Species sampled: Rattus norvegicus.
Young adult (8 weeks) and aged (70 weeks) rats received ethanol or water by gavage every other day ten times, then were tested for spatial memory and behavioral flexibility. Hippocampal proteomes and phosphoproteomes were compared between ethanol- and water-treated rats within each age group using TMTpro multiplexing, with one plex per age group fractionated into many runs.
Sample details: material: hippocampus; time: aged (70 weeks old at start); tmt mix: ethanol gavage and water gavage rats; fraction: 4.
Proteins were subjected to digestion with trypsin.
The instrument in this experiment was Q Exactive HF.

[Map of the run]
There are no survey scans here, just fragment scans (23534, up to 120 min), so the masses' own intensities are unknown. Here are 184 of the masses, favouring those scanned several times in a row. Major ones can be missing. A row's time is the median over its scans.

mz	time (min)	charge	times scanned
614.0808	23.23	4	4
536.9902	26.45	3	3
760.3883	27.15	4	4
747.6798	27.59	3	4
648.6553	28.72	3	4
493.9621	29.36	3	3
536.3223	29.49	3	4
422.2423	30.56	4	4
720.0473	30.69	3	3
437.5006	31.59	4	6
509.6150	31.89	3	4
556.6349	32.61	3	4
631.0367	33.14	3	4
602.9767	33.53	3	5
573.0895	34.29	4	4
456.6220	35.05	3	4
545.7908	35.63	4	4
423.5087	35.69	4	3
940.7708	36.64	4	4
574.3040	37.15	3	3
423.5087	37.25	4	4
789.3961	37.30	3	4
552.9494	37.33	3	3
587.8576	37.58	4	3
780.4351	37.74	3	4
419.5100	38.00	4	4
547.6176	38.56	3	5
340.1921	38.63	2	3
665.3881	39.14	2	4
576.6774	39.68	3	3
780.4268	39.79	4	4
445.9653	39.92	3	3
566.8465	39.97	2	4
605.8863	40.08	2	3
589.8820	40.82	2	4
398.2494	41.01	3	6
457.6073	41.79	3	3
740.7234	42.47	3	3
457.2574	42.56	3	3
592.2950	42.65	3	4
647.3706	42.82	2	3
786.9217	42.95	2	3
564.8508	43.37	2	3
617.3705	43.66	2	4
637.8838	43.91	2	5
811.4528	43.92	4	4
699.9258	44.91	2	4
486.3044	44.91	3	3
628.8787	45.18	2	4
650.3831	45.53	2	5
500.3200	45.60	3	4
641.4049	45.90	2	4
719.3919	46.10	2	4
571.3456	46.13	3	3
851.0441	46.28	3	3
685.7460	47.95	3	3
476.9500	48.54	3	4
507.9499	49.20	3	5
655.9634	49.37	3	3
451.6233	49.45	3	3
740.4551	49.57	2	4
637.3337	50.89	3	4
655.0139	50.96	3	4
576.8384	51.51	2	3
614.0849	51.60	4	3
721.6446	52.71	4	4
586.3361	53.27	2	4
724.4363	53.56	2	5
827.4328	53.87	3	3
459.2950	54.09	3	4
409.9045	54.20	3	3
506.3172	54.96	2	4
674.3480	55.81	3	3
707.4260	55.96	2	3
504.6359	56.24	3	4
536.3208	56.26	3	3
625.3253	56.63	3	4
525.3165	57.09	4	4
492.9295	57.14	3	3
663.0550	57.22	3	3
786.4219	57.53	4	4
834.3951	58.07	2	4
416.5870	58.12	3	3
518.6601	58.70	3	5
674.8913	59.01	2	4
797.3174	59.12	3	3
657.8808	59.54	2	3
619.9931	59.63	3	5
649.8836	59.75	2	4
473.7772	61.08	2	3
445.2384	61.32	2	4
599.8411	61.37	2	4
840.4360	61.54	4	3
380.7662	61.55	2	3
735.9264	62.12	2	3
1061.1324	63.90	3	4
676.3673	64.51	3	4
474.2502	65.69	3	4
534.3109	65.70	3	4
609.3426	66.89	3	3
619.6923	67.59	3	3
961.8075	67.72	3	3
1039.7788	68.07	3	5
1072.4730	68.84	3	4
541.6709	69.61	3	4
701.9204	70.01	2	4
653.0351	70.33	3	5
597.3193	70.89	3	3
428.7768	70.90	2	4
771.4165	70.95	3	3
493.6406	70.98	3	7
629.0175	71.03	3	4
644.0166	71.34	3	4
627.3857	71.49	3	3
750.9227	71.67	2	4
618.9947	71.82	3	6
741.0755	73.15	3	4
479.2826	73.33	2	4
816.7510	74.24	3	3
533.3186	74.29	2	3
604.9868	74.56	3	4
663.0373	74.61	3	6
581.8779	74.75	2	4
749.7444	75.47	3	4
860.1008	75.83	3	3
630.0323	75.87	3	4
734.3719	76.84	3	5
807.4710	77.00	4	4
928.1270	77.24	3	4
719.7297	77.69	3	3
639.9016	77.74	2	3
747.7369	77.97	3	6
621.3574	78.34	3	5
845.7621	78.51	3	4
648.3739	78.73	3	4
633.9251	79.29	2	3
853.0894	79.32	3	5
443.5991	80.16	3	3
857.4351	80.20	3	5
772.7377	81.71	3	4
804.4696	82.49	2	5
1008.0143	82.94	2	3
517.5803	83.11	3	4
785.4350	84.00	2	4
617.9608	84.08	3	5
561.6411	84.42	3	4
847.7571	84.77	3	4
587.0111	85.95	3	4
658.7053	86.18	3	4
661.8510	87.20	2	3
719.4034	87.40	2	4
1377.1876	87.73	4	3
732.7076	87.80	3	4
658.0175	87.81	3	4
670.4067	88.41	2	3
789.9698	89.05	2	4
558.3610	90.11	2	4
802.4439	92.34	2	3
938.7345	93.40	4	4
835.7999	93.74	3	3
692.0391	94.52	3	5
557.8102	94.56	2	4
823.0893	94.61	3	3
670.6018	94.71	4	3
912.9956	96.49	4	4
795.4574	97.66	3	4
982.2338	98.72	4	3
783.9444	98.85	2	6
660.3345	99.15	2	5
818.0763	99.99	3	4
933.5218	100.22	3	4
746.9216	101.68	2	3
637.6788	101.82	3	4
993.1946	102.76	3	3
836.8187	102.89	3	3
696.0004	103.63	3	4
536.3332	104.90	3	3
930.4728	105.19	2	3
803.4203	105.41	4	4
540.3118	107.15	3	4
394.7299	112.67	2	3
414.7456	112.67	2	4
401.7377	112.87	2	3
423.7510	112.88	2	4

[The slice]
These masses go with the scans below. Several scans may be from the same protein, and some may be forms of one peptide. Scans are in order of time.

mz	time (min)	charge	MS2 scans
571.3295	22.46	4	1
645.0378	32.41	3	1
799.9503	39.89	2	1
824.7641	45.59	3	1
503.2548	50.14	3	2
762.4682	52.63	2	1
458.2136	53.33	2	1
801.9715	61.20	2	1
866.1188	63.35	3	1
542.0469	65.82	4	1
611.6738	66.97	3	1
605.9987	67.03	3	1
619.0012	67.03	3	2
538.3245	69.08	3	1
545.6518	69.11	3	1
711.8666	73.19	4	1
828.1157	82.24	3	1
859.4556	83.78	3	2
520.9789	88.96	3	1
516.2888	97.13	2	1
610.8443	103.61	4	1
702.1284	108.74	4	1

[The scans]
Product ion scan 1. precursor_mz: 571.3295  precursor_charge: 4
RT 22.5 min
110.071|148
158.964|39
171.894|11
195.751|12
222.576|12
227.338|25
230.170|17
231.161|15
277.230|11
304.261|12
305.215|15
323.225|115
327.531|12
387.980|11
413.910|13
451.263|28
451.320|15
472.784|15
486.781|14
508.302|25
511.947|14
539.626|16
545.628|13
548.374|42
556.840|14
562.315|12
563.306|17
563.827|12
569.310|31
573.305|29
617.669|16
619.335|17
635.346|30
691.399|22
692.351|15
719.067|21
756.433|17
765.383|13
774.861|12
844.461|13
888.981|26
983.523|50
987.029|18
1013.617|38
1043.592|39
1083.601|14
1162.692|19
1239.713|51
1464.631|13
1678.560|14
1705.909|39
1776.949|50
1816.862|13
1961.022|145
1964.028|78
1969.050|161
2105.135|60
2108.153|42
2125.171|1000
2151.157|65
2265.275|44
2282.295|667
Hits:
  [TMTpro]-RQPSQAAPEATHRPK[TMTpro], 90%
Identified fragments:
110.071 → imm H
231.161 → b1++
305.215 → cleaved tag
413.910 → y8+++
451.263 → b5++
451.320 → y1
486.781 → b6++
548.374 → y2
562.315 → b8-NH3++
635.346 → b9++
691.399 → y10++
756.433 → b4-NH3
1013.617 → y6
1043.592 → b7
1239.713 → y8
2282.295 → precursor

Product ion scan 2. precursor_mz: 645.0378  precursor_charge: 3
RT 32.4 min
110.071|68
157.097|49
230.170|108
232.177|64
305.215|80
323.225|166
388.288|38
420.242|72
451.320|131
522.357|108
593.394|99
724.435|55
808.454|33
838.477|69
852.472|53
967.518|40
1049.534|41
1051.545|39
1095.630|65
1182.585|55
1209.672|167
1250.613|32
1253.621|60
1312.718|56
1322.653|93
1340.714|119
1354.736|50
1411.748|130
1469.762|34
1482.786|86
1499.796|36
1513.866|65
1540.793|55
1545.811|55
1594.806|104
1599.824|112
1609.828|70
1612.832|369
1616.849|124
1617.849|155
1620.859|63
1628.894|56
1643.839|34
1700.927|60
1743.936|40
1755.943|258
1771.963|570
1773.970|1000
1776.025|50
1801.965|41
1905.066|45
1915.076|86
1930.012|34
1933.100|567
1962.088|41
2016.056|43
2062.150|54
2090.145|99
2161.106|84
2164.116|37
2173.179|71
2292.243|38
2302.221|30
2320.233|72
Hits:
  [TMTpro]-DK[TMTpro]NENMAAK[TMTpro], 99%
Identified fragments:
305.215 → cleaved tag
420.242 → b1
451.320 → y1
522.357 → y2
593.394 → y3
724.435 → y4
838.477 → y5
967.518 → y6
1095.630 → b4
1209.672 → b5
1312.718 → a6
1340.714 → b6
1411.748 → b7
1482.786 → b8
1513.866 → y8
1933.100 → precursor

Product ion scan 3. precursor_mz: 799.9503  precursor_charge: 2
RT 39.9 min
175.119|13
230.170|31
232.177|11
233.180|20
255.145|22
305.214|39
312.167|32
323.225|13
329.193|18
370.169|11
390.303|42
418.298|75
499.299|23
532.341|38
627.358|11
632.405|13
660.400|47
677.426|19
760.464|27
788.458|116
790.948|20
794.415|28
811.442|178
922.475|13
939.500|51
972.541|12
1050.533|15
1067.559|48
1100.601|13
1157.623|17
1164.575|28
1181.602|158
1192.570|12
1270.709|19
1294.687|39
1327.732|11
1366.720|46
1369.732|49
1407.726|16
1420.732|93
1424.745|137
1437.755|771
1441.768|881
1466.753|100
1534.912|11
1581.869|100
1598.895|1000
Hits:
  [TMTpro]-LNQQPSQGLGPR, 99%
Identified fragments:
175.119 → y1
255.145 → y2-NH3
305.214 → cleaved tag
312.167 → y3-NH3
329.193 → y3
370.169 → int PSQG
390.303 → a1
418.298 → b1
499.299 → y5
532.341 → b2
627.358 → y6
632.405 → a3
660.400 → b3
760.464 → a4
788.458 → b4
790.948 → precursor-H2O++
794.415 → y8-NH3
811.442 → y8
922.475 → y9-NH3
939.500 → y9
972.541 → b6
1050.533 → y10-NH3
1067.559 → y10
1100.601 → b7
1157.623 → b8
1164.575 → y11-NH3
1181.602 → y11
1270.709 → b9
1327.732 → b10
1598.895 → precursor

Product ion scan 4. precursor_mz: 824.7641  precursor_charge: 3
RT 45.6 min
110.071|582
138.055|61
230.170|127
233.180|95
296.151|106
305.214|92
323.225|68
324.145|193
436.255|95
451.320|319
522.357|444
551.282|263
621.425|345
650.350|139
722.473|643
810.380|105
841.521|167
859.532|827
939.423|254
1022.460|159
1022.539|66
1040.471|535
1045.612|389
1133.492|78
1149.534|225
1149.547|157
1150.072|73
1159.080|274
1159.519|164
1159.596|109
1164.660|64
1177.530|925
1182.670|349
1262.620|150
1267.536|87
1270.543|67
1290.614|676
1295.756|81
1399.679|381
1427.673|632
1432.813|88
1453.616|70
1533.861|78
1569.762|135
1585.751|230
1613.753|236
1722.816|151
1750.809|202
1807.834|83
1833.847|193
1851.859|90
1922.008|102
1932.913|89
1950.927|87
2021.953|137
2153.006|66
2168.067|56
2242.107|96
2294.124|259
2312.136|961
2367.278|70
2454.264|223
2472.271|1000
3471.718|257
Hits:
  [TMTpro]-MDVC[Carbamidomethyl]ETHLHWHTVAK[TMTpro], 99%
Identified fragments:
110.071 → imm H
296.151 → int HW-CO
305.214 → cleaved tag
324.145 → int HW
436.255 → b1
451.320 → y1
522.357 → y2
551.282 → b2
621.425 → y3
650.350 → b3
722.473 → y4
810.380 → b4
841.521 → y5-H2O
859.532 → y5
939.423 → b5
1022.460 → b6-H2O
1040.471 → b6
1045.612 → y6
1149.534 → a7
1159.519 → b7-H2O
1164.660 → y7-H2O
1177.530 → b7
1182.670 → y7
1262.620 → a8
1290.614 → b8
1295.756 → y8
1399.679 → a9
1427.673 → b9
1432.813 → y9
1533.861 → y10
1585.751 → a10
1613.753 → b10
1722.816 → a11
1750.809 → b11
1833.847 → b12-H2O
1851.859 → b12
1922.008 → y13
1932.913 → b13-H2O
1950.927 → b13
2021.953 → b14
2472.271 → precursor

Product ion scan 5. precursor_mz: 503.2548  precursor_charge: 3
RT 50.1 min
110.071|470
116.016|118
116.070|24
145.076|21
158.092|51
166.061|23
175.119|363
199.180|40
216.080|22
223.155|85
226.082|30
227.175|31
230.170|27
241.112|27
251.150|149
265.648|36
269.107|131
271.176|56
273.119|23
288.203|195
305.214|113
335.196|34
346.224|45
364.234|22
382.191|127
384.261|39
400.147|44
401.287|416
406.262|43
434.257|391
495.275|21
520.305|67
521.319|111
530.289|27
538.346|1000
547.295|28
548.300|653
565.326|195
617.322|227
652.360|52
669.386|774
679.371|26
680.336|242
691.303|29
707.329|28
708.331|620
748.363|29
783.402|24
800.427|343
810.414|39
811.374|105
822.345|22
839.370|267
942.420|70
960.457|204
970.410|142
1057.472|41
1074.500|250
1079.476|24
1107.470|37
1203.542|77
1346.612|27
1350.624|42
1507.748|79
Hits:
  [TMTpro]-ENC[Carbamidomethyl]MMHLLR, 99%
Identified fragments:
110.071 → imm H
158.092 → y1-NH3
175.119 → y1
199.180 → int LL-CO
223.155 → int HL-CO
227.175 → int LL
241.112 → int MH-CO
251.150 → int HL
269.107 → int MH
271.176 → y2-NH3
288.203 → y2
305.214 → cleaved tag
335.196 → y5++
364.234 → int HLL
382.191 → int MHL
384.261 → y3-NH3
400.147 → int MMH
401.287 → y3
406.262 → a1
434.257 → b1
495.275 → int MHLL
520.305 → a2
521.319 → y4-NH3
530.289 → b2-H2O
538.346 → y4
548.300 → b2
652.360 → y5-NH3
669.386 → y5
680.336 → a3
691.303 → b3-NH3
708.331 → b3
783.402 → y6-NH3
800.427 → y6
811.374 → a4
822.345 → b4-NH3
839.370 → b4
942.420 → a5
960.457 → y7
970.410 → b5
1057.472 → y8-NH3
1074.500 → y8
1079.476 → a6
1107.470 → b6
1507.748 → precursor

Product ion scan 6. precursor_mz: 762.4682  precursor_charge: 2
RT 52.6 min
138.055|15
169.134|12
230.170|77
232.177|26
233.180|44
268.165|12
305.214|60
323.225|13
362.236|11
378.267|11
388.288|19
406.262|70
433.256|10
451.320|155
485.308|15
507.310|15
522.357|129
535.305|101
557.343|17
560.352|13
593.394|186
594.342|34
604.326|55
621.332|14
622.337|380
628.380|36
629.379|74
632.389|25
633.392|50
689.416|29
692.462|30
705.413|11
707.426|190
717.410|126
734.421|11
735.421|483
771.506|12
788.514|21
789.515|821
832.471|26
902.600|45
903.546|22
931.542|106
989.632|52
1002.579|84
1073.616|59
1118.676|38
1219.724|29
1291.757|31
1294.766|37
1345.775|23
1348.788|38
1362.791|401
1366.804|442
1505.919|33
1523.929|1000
Hits:
  [TMTpro]-TESIPVAAK[TMTpro], 99%
Identified fragments:
268.165 → int PVA
305.214 → cleaved tag
378.267 → a1
406.262 → b1
451.320 → y1
507.310 → a2
522.357 → y2
535.305 → b2
593.394 → y3
594.342 → a3
604.326 → b3-H2O
622.337 → b3
692.462 → y4
707.426 → a4
717.410 → b4-H2O
735.421 → b4
789.515 → y5
832.471 → b5
902.600 → y6
903.546 → a6
931.542 → b6
989.632 → y7
1002.579 → b7
1073.616 → b8
1118.676 → y8
1523.929 → precursor

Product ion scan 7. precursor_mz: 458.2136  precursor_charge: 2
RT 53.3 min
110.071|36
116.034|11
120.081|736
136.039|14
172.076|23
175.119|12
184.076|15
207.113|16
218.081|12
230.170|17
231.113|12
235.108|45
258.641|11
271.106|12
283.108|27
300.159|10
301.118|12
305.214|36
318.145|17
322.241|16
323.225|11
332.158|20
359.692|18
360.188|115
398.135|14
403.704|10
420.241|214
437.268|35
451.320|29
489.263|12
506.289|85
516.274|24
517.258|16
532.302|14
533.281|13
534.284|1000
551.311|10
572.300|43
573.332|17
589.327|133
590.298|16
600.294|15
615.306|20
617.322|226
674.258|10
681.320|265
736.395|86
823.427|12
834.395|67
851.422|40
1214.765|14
Hits: not identified

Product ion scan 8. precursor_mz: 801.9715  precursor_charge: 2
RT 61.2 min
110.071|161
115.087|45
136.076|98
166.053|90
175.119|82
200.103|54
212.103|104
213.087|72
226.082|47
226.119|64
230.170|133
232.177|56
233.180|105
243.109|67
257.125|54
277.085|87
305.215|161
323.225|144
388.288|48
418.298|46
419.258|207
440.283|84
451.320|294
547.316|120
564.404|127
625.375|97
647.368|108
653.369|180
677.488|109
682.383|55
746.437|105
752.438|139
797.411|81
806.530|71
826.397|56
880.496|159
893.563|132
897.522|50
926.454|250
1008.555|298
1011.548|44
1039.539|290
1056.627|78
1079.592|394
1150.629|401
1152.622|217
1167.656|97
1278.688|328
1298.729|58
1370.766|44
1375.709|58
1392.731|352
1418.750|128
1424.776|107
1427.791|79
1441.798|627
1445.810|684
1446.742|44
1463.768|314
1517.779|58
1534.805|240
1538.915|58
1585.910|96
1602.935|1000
Hits:
  [TMTpro]-NQYSELLK[TMTpro], 99%
Identified fragments:
136.076 → imm Y
305.215 → cleaved tag
419.258 → b1
451.320 → y1
547.316 → b2
564.404 → y2
677.488 → y3
682.383 → a3
797.411 → b4
806.530 → y4
893.563 → y5
926.454 → b5
1011.548 → a6
1039.539 → b6
1056.627 → y6
1152.622 → b7
1167.656 → y7-NH3
1602.935 → precursor

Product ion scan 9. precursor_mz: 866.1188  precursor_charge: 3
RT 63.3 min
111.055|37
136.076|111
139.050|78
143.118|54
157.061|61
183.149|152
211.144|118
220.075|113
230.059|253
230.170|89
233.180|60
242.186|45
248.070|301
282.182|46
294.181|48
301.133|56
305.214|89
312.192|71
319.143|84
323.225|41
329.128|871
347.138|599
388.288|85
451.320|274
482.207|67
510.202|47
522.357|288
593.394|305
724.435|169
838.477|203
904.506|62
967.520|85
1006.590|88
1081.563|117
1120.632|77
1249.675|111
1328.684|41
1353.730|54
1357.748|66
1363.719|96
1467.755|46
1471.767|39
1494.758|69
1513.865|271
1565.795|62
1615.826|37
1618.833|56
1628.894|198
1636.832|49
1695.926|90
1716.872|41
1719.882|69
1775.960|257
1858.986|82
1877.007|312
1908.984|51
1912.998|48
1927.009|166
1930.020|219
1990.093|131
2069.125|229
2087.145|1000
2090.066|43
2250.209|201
Compared with scan 2, this peptide measures about 663.24 Da heavier. Shared peaks include scan 2's y1, y2, y3, y4, y5, y6 and y8.
Hits:
  C[Carbamidomethyl]SVYPLTFDK[TMTpro]NENMAAK[TMTpro], 99%
Identified fragments:
136.076 → imm Y
183.149 → int PL-CO
211.144 → int PL
220.075 → a2
230.059 → b2-H2O
248.070 → b2
294.181 → int PLT-H2O
305.214 → cleaved tag
312.192 → int PLT
319.143 → a3
329.128 → b3-H2O
347.138 → b3
451.320 → y1
482.207 → a4
510.202 → b4
522.357 → y2
593.394 → y3
724.435 → y4
838.477 → y5
967.520 → y6
1006.590 → int PLTFDK[TMTpro]
1081.563 → y7
1513.865 → y8
1628.894 → y9
1775.960 → y10
1858.986 → y11-H2O
1877.007 → y11
1990.093 → y12
2069.125 → y13-H2O
2087.145 → y13
2250.209 → y14

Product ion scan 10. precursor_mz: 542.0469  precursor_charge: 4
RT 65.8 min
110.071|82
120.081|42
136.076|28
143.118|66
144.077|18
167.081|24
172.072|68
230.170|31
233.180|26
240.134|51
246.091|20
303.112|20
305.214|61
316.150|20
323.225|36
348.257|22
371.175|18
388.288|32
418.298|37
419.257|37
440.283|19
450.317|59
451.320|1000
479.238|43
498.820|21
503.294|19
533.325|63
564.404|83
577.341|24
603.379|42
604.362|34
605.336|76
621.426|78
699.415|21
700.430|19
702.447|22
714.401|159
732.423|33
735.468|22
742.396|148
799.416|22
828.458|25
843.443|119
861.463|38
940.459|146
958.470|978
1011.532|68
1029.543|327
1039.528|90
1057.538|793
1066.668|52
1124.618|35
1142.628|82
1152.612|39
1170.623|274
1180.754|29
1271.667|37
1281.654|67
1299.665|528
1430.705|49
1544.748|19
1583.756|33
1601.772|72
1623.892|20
Hits:
  [TMTpro]-NWHTDVIEMNGIK[TMTpro], 99%
Identified fragments:
110.071 → imm H
144.077 → int NG-CO
172.072 → int NG
246.091 → int MN
303.112 → int MNG
305.214 → cleaved tag
316.150 → int TDV
419.257 → b1
451.320 → y1
564.404 → y2
577.341 → a2
605.336 → b2
621.426 → y3
714.401 → a3
735.468 → y4
742.396 → b3
843.443 → b4
940.459 → b5-H2O
958.470 → b5
1029.543 → a6
1039.528 → b6-H2O
1057.538 → b6
1142.628 → a7
1152.612 → b7-H2O
1170.623 → b7
1271.667 → a8
1281.654 → b8-H2O
1299.665 → b8
1430.705 → b9
1544.748 → b10
1583.756 → b11-H2O
1601.772 → b11

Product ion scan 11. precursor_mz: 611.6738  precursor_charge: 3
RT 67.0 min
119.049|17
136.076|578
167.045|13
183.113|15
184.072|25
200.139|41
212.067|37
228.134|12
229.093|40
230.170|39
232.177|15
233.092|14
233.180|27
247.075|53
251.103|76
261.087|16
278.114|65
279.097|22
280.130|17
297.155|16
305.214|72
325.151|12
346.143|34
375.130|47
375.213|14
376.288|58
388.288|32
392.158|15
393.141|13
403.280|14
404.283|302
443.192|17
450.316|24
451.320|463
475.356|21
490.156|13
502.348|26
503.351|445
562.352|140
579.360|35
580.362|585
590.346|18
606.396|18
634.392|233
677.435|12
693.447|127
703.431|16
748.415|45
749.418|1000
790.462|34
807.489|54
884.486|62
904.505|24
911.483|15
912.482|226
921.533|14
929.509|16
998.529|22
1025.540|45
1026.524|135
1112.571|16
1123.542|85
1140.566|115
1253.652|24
Hits:
  [TMTpro]-VVMDYNNLEK[TMTpro], 99%
Identified fragments:
136.076 → imm Y
200.139 → int NL-CO
228.134 → int NL
229.093 → int NN
247.075 → int MD
251.103 → int DY-CO
278.114 → int YN
279.097 → int DY
305.214 → cleaved tag
346.143 → int VMD
376.288 → a1
392.158 → int YNN
393.141 → int DYN
404.283 → b1
451.320 → y1
475.356 → a2
503.351 → b2
562.352 → y2-H2O
580.362 → y2
606.396 → a3
634.392 → b3
693.447 → y3
749.418 → b4
790.462 → y4-NH3
807.489 → y4
884.486 → a5
904.505 → y5-NH3
912.482 → b5
921.533 → y5
998.529 → a6
1026.524 → b6
1112.571 → a7
1123.542 → b7-NH3
1140.566 → b7
1253.652 → b8

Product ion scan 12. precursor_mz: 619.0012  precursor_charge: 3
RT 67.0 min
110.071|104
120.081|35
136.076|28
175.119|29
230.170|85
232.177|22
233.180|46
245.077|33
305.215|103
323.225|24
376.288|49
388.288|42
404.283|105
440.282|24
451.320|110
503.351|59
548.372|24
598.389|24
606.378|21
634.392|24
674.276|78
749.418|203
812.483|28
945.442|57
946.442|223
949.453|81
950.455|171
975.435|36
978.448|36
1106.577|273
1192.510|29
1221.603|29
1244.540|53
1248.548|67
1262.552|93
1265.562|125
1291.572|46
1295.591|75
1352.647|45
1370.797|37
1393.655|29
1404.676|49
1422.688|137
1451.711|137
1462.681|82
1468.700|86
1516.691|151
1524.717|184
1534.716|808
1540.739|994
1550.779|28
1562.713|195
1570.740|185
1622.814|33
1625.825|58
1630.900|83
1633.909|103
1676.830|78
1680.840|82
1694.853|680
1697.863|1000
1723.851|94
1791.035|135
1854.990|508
Hits:
  [TMTpro]-VVMDYNNLEK[TMTpro] plus a sodium ion in place of a proton (+21.982 Da), site not determined, 40%
Identified fragments:
136.076 → imm Y
305.215 → cleaved tag
376.288 → a1
404.283 → b1
451.320 → y1
503.351 → b2
634.392 → b3
749.418 → b4
1106.577 → y6
1221.603 → y7
1352.647 → y8
1404.676 → b9
1451.711 → y9
1854.990 → precursor

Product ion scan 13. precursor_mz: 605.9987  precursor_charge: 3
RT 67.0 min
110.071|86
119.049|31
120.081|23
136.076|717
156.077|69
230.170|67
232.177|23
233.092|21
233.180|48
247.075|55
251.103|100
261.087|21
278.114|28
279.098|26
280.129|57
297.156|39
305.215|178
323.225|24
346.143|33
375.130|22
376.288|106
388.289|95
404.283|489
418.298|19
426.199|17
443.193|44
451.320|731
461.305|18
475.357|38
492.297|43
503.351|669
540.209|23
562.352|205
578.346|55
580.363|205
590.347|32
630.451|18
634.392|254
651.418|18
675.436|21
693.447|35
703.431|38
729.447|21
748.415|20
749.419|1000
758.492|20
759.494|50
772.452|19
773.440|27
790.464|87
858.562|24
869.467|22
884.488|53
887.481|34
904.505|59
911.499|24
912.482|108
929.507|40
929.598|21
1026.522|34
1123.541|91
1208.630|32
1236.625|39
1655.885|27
Against scan 11, the neutral mass is about 17.03 Da lighter. The peaks in common include scan 11's b2, b3, b4, b5, b6, y1, y2 and y3. Moved by the same mass: scan 11's b7 to 1123.541, b8 to 1236.625, y4 to 790.464, y5 to 904.505.
Hits:
  [TMTpro]-VVMDYNN[Ammonia-loss]LEK[TMTpro], 90%
Identified fragments:
136.076 → imm Y
247.075 → int MD
251.103 → int DY-CO
278.114 → int YN
279.098 → int DY
305.215 → cleaved tag
346.143 → int VMD
375.130 → int YNN[Ammonia-loss]
376.288 → a1
404.283 → b1
451.320 → y1
475.357 → a2
503.351 → b2
562.352 → y2-H2O
580.363 → y2
634.392 → b3
675.436 → y3-H2O
693.447 → y3
749.419 → b4
772.452 → y4-H2O
773.440 → y4-NH3
790.464 → y4
884.488 → a5
887.481 → y5-NH3
904.505 → y5
912.482 → b5
1026.522 → b6
1123.541 → b7
1208.630 → a8
1236.625 → b8

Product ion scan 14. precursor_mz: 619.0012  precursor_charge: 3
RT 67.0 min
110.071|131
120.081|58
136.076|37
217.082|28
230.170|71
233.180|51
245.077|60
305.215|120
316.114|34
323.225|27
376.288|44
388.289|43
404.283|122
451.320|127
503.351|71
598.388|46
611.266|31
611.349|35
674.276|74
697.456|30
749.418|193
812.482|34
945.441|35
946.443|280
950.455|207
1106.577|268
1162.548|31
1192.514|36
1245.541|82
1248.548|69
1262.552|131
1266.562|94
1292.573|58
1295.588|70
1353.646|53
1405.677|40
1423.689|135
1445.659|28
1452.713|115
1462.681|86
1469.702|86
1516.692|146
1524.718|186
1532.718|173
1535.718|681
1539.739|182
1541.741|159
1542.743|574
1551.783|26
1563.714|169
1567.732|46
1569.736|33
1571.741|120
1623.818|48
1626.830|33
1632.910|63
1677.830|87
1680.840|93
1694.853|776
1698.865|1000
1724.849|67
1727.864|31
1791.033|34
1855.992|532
Hits: unknown

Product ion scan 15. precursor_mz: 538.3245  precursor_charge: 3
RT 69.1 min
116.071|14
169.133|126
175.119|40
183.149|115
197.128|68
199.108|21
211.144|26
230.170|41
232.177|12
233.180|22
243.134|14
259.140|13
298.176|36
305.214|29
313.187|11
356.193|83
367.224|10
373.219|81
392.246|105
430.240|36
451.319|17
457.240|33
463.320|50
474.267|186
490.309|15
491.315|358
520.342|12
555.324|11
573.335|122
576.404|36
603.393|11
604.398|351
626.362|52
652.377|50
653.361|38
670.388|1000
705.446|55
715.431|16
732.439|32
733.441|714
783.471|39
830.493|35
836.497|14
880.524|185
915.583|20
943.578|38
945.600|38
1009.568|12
Hits:
  [TMTpro]-SVIEPLPVTPTR, 99%
Identified fragments:
169.133 → int PV-CO
175.119 → y1
183.149 → int PL-CO
197.128 → int PV
199.108 → int TP
211.144 → int PL
243.134 → int IE
259.140 → y2-NH3
298.176 → int PVT
305.214 → cleaved tag
356.193 → y3-NH3
373.219 → y3
392.246 → b1
457.240 → y4-NH3
463.320 → a2
474.267 → y4
491.315 → b2
555.324 → y5-H2O
573.335 → y5
576.404 → a3
604.398 → b3
652.377 → y6-H2O
653.361 → y6-NH3
670.388 → y6
705.446 → a4
715.431 → b4-H2O
733.441 → b4
783.471 → y7
830.493 → b5
880.524 → y8
915.583 → a6
943.578 → b6
1009.568 → y9

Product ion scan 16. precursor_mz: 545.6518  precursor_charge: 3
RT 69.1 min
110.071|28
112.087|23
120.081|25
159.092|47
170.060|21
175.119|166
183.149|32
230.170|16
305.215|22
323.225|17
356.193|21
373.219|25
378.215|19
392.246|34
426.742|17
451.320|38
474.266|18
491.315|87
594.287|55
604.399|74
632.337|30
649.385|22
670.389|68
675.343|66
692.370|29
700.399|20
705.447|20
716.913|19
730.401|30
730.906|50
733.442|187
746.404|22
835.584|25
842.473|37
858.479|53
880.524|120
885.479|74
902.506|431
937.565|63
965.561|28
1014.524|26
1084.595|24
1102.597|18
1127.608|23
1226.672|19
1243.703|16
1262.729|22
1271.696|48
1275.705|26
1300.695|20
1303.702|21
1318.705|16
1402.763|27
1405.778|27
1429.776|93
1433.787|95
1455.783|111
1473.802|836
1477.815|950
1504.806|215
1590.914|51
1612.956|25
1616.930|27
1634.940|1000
Hits:
  [TMTpro]-SVIEPLPVTPTR with a sodium ion in place of a proton (+21.982 Da); the site is not settled, 40%
Identified fragments:
112.087 → imm R-NH3
175.119 → y1
305.215 → cleaved tag
356.193 → y3-NH3
373.219 → y3
392.246 → b1
474.266 → y4
491.315 → b2
604.399 → b3
670.389 → y6
880.524 → y8
937.565 → a6
965.561 → b6
1014.524 → y9-NH3
1127.608 → y10-NH3
1226.672 → y11-NH3
1243.703 → y11
1262.729 → b9
1634.940 → precursor

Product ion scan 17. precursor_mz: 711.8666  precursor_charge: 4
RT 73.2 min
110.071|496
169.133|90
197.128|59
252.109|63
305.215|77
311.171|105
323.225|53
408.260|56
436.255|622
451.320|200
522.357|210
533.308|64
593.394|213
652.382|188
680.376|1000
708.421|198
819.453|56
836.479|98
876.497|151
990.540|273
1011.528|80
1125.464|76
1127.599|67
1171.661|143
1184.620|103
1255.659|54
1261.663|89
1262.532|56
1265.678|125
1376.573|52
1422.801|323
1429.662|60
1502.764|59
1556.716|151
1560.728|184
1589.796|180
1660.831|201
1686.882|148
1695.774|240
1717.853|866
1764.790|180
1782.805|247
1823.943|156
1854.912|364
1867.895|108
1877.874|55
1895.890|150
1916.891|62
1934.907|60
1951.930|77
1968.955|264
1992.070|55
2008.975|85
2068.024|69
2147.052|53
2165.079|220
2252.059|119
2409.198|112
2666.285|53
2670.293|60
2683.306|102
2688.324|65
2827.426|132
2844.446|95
Hits:
  [TMTpro]-MPFPVNHGASSEDSLLQDAAK[TMTpro] and a sodium ion in place of a proton (+21.982 Da), position not fixed by the fragments, 90%
Identified fragments:
110.071 → imm H
169.133 → int PV-CO
197.128 → int PV
252.109 → int NH
305.215 → cleaved tag
311.171 → int PVN
408.260 → a1
436.255 → b1
451.320 → y1
522.357 → y2
533.308 → b2
593.394 → y3
652.382 → a3
680.376 → b3
708.421 → y4
819.453 → y5-NH3
836.479 → y5
876.497 → b5
990.540 → b6
1127.599 → b7
1184.620 → b8
1255.659 → b9
1502.764 → y11
1589.796 → y12
1660.831 → y13
1695.774 → b13
1717.853 → y14
1764.790 → b14-H2O
1782.805 → b14
1854.912 → y15
1867.895 → a15
1877.874 → b15-H2O
1895.890 → b15
1951.930 → y16-NH3
1968.955 → y16
2008.975 → b16
2068.024 → y17
2147.052 → y18-H2O
2165.079 → y18
2252.059 → b18
2409.198 → y20
2844.446 → precursor

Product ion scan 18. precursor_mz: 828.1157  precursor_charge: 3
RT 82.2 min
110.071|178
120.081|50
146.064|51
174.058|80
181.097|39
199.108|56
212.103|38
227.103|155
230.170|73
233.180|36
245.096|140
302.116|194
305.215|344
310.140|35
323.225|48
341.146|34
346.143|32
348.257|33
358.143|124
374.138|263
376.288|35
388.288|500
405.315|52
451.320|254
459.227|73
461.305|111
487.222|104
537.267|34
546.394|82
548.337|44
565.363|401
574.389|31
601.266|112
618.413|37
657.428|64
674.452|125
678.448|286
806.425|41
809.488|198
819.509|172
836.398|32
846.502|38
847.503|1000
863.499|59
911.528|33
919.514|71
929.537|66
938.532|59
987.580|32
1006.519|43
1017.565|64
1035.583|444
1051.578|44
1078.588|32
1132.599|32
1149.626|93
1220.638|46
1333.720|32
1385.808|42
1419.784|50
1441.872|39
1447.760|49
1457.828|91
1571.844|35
Hits:
  [Acetyl]-MQLK[TMTpro]PM[Oxidation]EINPEMLNK[TMTpro], 99%
Identified fragments:
146.064 → a1
174.058 → b1
199.108 → int PE-CO
212.103 → int NP
227.103 → int PE
245.096 → int PM[Oxidation]
302.116 → b2
305.215 → cleaved tag
341.146 → int NPE
358.143 → int PEM
374.138 → int PM[Oxidation]E
451.320 → y1
487.222 → int PM[Oxidation]EI
546.394 → int LK[TMTpro]
548.337 → y2-NH3
565.363 → y2
601.266 → int PM[Oxidation]EIN
674.452 → int QLK[TMTpro]
678.448 → y3
809.488 → y4
819.509 → a4
847.503 → b4
938.532 → y5
1017.565 → y6-H2O
1035.583 → y6
1132.599 → y7-NH3
1149.626 → y7
1220.638 → b7
1333.720 → b8
1447.760 → b9
1571.844 → y11-CH4SO

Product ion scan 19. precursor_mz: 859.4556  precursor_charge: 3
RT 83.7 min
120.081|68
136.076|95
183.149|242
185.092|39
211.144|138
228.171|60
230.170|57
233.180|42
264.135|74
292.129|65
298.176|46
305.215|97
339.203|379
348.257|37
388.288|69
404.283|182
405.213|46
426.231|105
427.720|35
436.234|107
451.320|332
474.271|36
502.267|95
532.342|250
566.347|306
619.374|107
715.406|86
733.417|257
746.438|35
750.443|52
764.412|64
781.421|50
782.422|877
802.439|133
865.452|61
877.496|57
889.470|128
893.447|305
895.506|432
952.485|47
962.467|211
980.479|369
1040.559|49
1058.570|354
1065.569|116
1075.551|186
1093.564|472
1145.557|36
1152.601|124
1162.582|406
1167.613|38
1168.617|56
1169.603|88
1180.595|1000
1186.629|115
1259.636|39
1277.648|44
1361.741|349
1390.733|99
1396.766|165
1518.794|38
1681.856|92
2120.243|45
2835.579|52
Hits:
  [TMTpro]-VQSNC[Carbamidomethyl]SLSPIQYLTDDK[TMTpro], 99%
Identified fragments:
136.076 → imm Y
183.149 → int PI-CO
185.092 → int SP
211.144 → int PI
264.135 → int QY-CO
292.129 → int QY
298.176 → int LSP
305.215 → cleaved tag
339.203 → int PIQ
404.283 → b1
405.213 → int IQY
451.320 → y1
502.267 → int PIQY
532.342 → b2
566.347 → y2
619.374 → b3
715.406 → b4-H2O
733.417 → b4
764.412 → y4-H2O
782.422 → y4
865.452 → a5
877.496 → y5-H2O
893.447 → b5
895.506 → y5
952.485 → a6
962.467 → b6-H2O
980.479 → b6
1040.559 → y6-H2O
1058.570 → y6
1065.569 → a7
1075.551 → b7-H2O
1093.564 → b7
1152.601 → a8
1162.582 → b8-H2O
1168.617 → y7-H2O
1169.603 → y7-NH3
1180.595 → b8
1186.629 → y7
1259.636 → b9-H2O
1277.648 → b9
1390.733 → b10
1396.766 → y9
1518.794 → b11
1681.856 → b12

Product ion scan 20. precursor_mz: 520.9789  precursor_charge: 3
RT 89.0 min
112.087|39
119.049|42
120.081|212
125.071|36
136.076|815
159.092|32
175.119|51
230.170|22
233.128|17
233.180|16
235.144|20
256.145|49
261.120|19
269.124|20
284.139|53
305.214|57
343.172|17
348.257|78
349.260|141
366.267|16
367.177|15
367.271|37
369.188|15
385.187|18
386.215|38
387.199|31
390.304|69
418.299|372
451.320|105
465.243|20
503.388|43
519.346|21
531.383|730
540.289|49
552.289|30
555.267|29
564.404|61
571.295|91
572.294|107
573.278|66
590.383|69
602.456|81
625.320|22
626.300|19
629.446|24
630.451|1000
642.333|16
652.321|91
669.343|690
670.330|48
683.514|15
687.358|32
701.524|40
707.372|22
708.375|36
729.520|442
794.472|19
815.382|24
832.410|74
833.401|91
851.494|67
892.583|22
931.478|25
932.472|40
Hits: no reliable match

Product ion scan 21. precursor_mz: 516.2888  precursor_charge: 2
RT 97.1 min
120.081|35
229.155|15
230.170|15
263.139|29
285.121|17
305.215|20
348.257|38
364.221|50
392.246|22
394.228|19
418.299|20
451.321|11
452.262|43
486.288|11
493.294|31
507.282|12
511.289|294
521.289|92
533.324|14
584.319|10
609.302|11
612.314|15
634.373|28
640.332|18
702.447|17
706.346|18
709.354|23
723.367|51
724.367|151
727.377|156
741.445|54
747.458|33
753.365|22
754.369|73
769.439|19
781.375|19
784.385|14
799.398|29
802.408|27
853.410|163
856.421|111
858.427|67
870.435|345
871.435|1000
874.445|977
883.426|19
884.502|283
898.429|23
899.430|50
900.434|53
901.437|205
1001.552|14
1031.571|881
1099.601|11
Hits: no reliable match

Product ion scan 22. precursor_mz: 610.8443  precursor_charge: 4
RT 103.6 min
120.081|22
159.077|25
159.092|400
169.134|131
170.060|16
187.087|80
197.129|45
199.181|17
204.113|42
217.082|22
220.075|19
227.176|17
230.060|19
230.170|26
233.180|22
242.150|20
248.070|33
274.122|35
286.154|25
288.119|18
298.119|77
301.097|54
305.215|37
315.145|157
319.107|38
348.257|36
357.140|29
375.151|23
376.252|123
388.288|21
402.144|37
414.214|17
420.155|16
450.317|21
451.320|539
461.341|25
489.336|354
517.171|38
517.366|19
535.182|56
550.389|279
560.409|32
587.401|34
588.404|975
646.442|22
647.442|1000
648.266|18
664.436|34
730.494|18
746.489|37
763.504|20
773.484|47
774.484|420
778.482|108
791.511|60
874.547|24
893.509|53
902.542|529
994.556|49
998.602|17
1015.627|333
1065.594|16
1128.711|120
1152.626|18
Hits:
  [TMTpro]-AIVWQLLC[Carbamidomethyl]SATDMPVK[TMTpro], 99%
Identified fragments:
159.077 → int SA
159.092 → imm W
169.134 → int PV-CO
197.129 → int PV
199.181 → int LL-CO
217.082 → int TD
220.075 → int C[Carbamidomethyl]S-CO
227.176 → int LL
230.060 → int C[Carbamidomethyl]S-H2O
242.150 → int QL
248.070 → int C[Carbamidomethyl]S
274.122 → int LC[Carbamidomethyl]
286.154 → int VW
288.119 → int ATD
301.097 → int C[Carbamidomethyl]SA-H2O
305.215 → cleaved tag
315.145 → int WQ
319.107 → int C[Carbamidomethyl]SA
348.257 → a1
375.151 → int SATD
376.252 → b1
414.214 → int VWQ
420.155 → int C[Carbamidomethyl]SAT
451.320 → y1
461.341 → a2
489.336 → b2
550.389 → y2
560.409 → a3
588.404 → b3
647.442 → y3
746.489 → a4
774.484 → b4
778.482 → y4
874.547 → a5
893.509 → y5
902.542 → b5
994.556 → y6
998.602 → b6-NH3
1015.627 → b6
1065.594 → y7
1128.711 → b7
1152.626 → y8

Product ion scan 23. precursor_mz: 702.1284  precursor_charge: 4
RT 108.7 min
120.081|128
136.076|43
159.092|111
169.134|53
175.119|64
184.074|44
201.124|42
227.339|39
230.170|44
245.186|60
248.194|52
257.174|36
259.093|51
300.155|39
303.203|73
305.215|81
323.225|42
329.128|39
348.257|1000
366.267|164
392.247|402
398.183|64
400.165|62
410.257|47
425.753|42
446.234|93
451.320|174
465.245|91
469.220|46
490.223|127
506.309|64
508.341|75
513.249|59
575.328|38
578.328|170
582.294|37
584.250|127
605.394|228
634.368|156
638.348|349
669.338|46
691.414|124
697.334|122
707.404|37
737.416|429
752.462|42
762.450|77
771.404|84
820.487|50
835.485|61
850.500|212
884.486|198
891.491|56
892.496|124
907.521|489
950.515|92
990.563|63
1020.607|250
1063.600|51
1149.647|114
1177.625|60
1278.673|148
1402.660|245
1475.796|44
Hits:
  [TMTpro]-FADVLGLEEETLGSVPSPAC[Carbamidomethyl]ALLL, 90%
Identified fragments:
120.081 → imm F
245.186 → y2
300.155 → int GLE
305.215 → cleaved tag
329.128 → int PAC[Carbamidomethyl]
400.165 → int PAC[Carbamidomethyl]A
513.249 → int PAC[Carbamidomethyl]AL
584.250 → int PSPAC[Carbamidomethyl]A
638.348 → b3
737.416 → b4
850.500 → b5
907.521 → b6
1020.607 → b7
1149.647 → b8

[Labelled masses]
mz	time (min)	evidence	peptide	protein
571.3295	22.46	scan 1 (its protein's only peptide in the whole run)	[TMTpro]-RQPSQAAPEATHRPK[TMTpro]	Znf48 (rests on one peptide)
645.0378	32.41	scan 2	[TMTpro]-DK[TMTpro]NENMAAK[TMTpro]	Gnb5
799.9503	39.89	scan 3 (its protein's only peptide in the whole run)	[TMTpro]-LNQQPSQGLGPR	Gnl1 (rests on one peptide)
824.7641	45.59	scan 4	[TMTpro]-MDVC[Carbamidomethyl]ETHLHWHTVAK[TMTpro]	App
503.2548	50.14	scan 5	[TMTpro]-ENC[Carbamidomethyl]MMHLLR	Abr
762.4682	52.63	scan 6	[TMTpro]-TESIPVAAK[TMTpro]	Msra
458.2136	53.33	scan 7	unlabelled	-
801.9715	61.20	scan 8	[TMTpro]-NQYSELLK[TMTpro]	Evi5l
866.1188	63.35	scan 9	C[Carbamidomethyl]SVYPLTFDK[TMTpro]NENMAAK[TMTpro]	Gnb5
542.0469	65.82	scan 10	[TMTpro]-NWHTDVIEMNGIK[TMTpro]	Abr
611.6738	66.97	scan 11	[TMTpro]-VVMDYNNLEK[TMTpro]	Pnp
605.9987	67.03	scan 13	[TMTpro]-VVMDYNN[Ammonia-loss]LEK[TMTpro]	Pnp
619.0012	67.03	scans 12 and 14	[TMTpro]-VVMDYNNLEK[TMTpro] with a sodium ion in place of a proton (+21.982 Da); the site is not settled (only a guess)	Pnp, if the peptide is right
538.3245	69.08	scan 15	[TMTpro]-SVIEPLPVTPTR	Pak1
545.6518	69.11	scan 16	[TMTpro]-SVIEPLPVTPTR with a sodium ion in place of a proton (+21.982 Da); the site is not settled (only a guess)	Pak1, if the peptide is right
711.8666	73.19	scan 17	[TMTpro]-MPFPVNHGASSEDSLLQDAAK[TMTpro] + a sodium ion in place of a proton (+21.982 Da) (site open)	Uchl1
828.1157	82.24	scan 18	[Acetyl]-MQLK[TMTpro]PM[Oxidation]EINPEMLNK[TMTpro]	Uchl1
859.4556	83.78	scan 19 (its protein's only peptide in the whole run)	[TMTpro]-VQSNC[Carbamidomethyl]SLSPIQYLTDDK[TMTpro]	Vwa5a (rests on one peptide)
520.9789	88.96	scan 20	unlabelled	-
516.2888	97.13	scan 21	unlabelled	-
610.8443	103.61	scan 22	[TMTpro]-AIVWQLLC[Carbamidomethyl]SATDMPVK[TMTpro]	Evi5l
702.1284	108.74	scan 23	[TMTpro]-FADVLGLEEETLGSVPSPAC[Carbamidomethyl]ALLL	Uchl1

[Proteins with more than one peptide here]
- Scans 2 and 9: 2 peptides of Guanine nucleotide-binding protein subunit beta-5 (Gnb5, P62882). These scans cover residues 129-145 of its 353 residues.
- Scans 5 and 10: 2 peptides of Active breakpoint cluster region-related protein (Abr, A0A0G2JTR4). These scans cover residues 607-619 and 754-762 of its 859 residues.
- Scans 8 and 22: 2 peptides of Ecotropic viral integration site 5-like (Evi5l, A0A0G2K1A4). These scans cover residues 127-150 of its 815 residues.
- Scans 17, 18 and 23: 3 peptides of Ubiquitin carboxyl-terminal hydrolase isozyme L1 (Uchl1, Q00981). These scans cover residues 1-15, 28-51 and 179-199 of its 223 residues.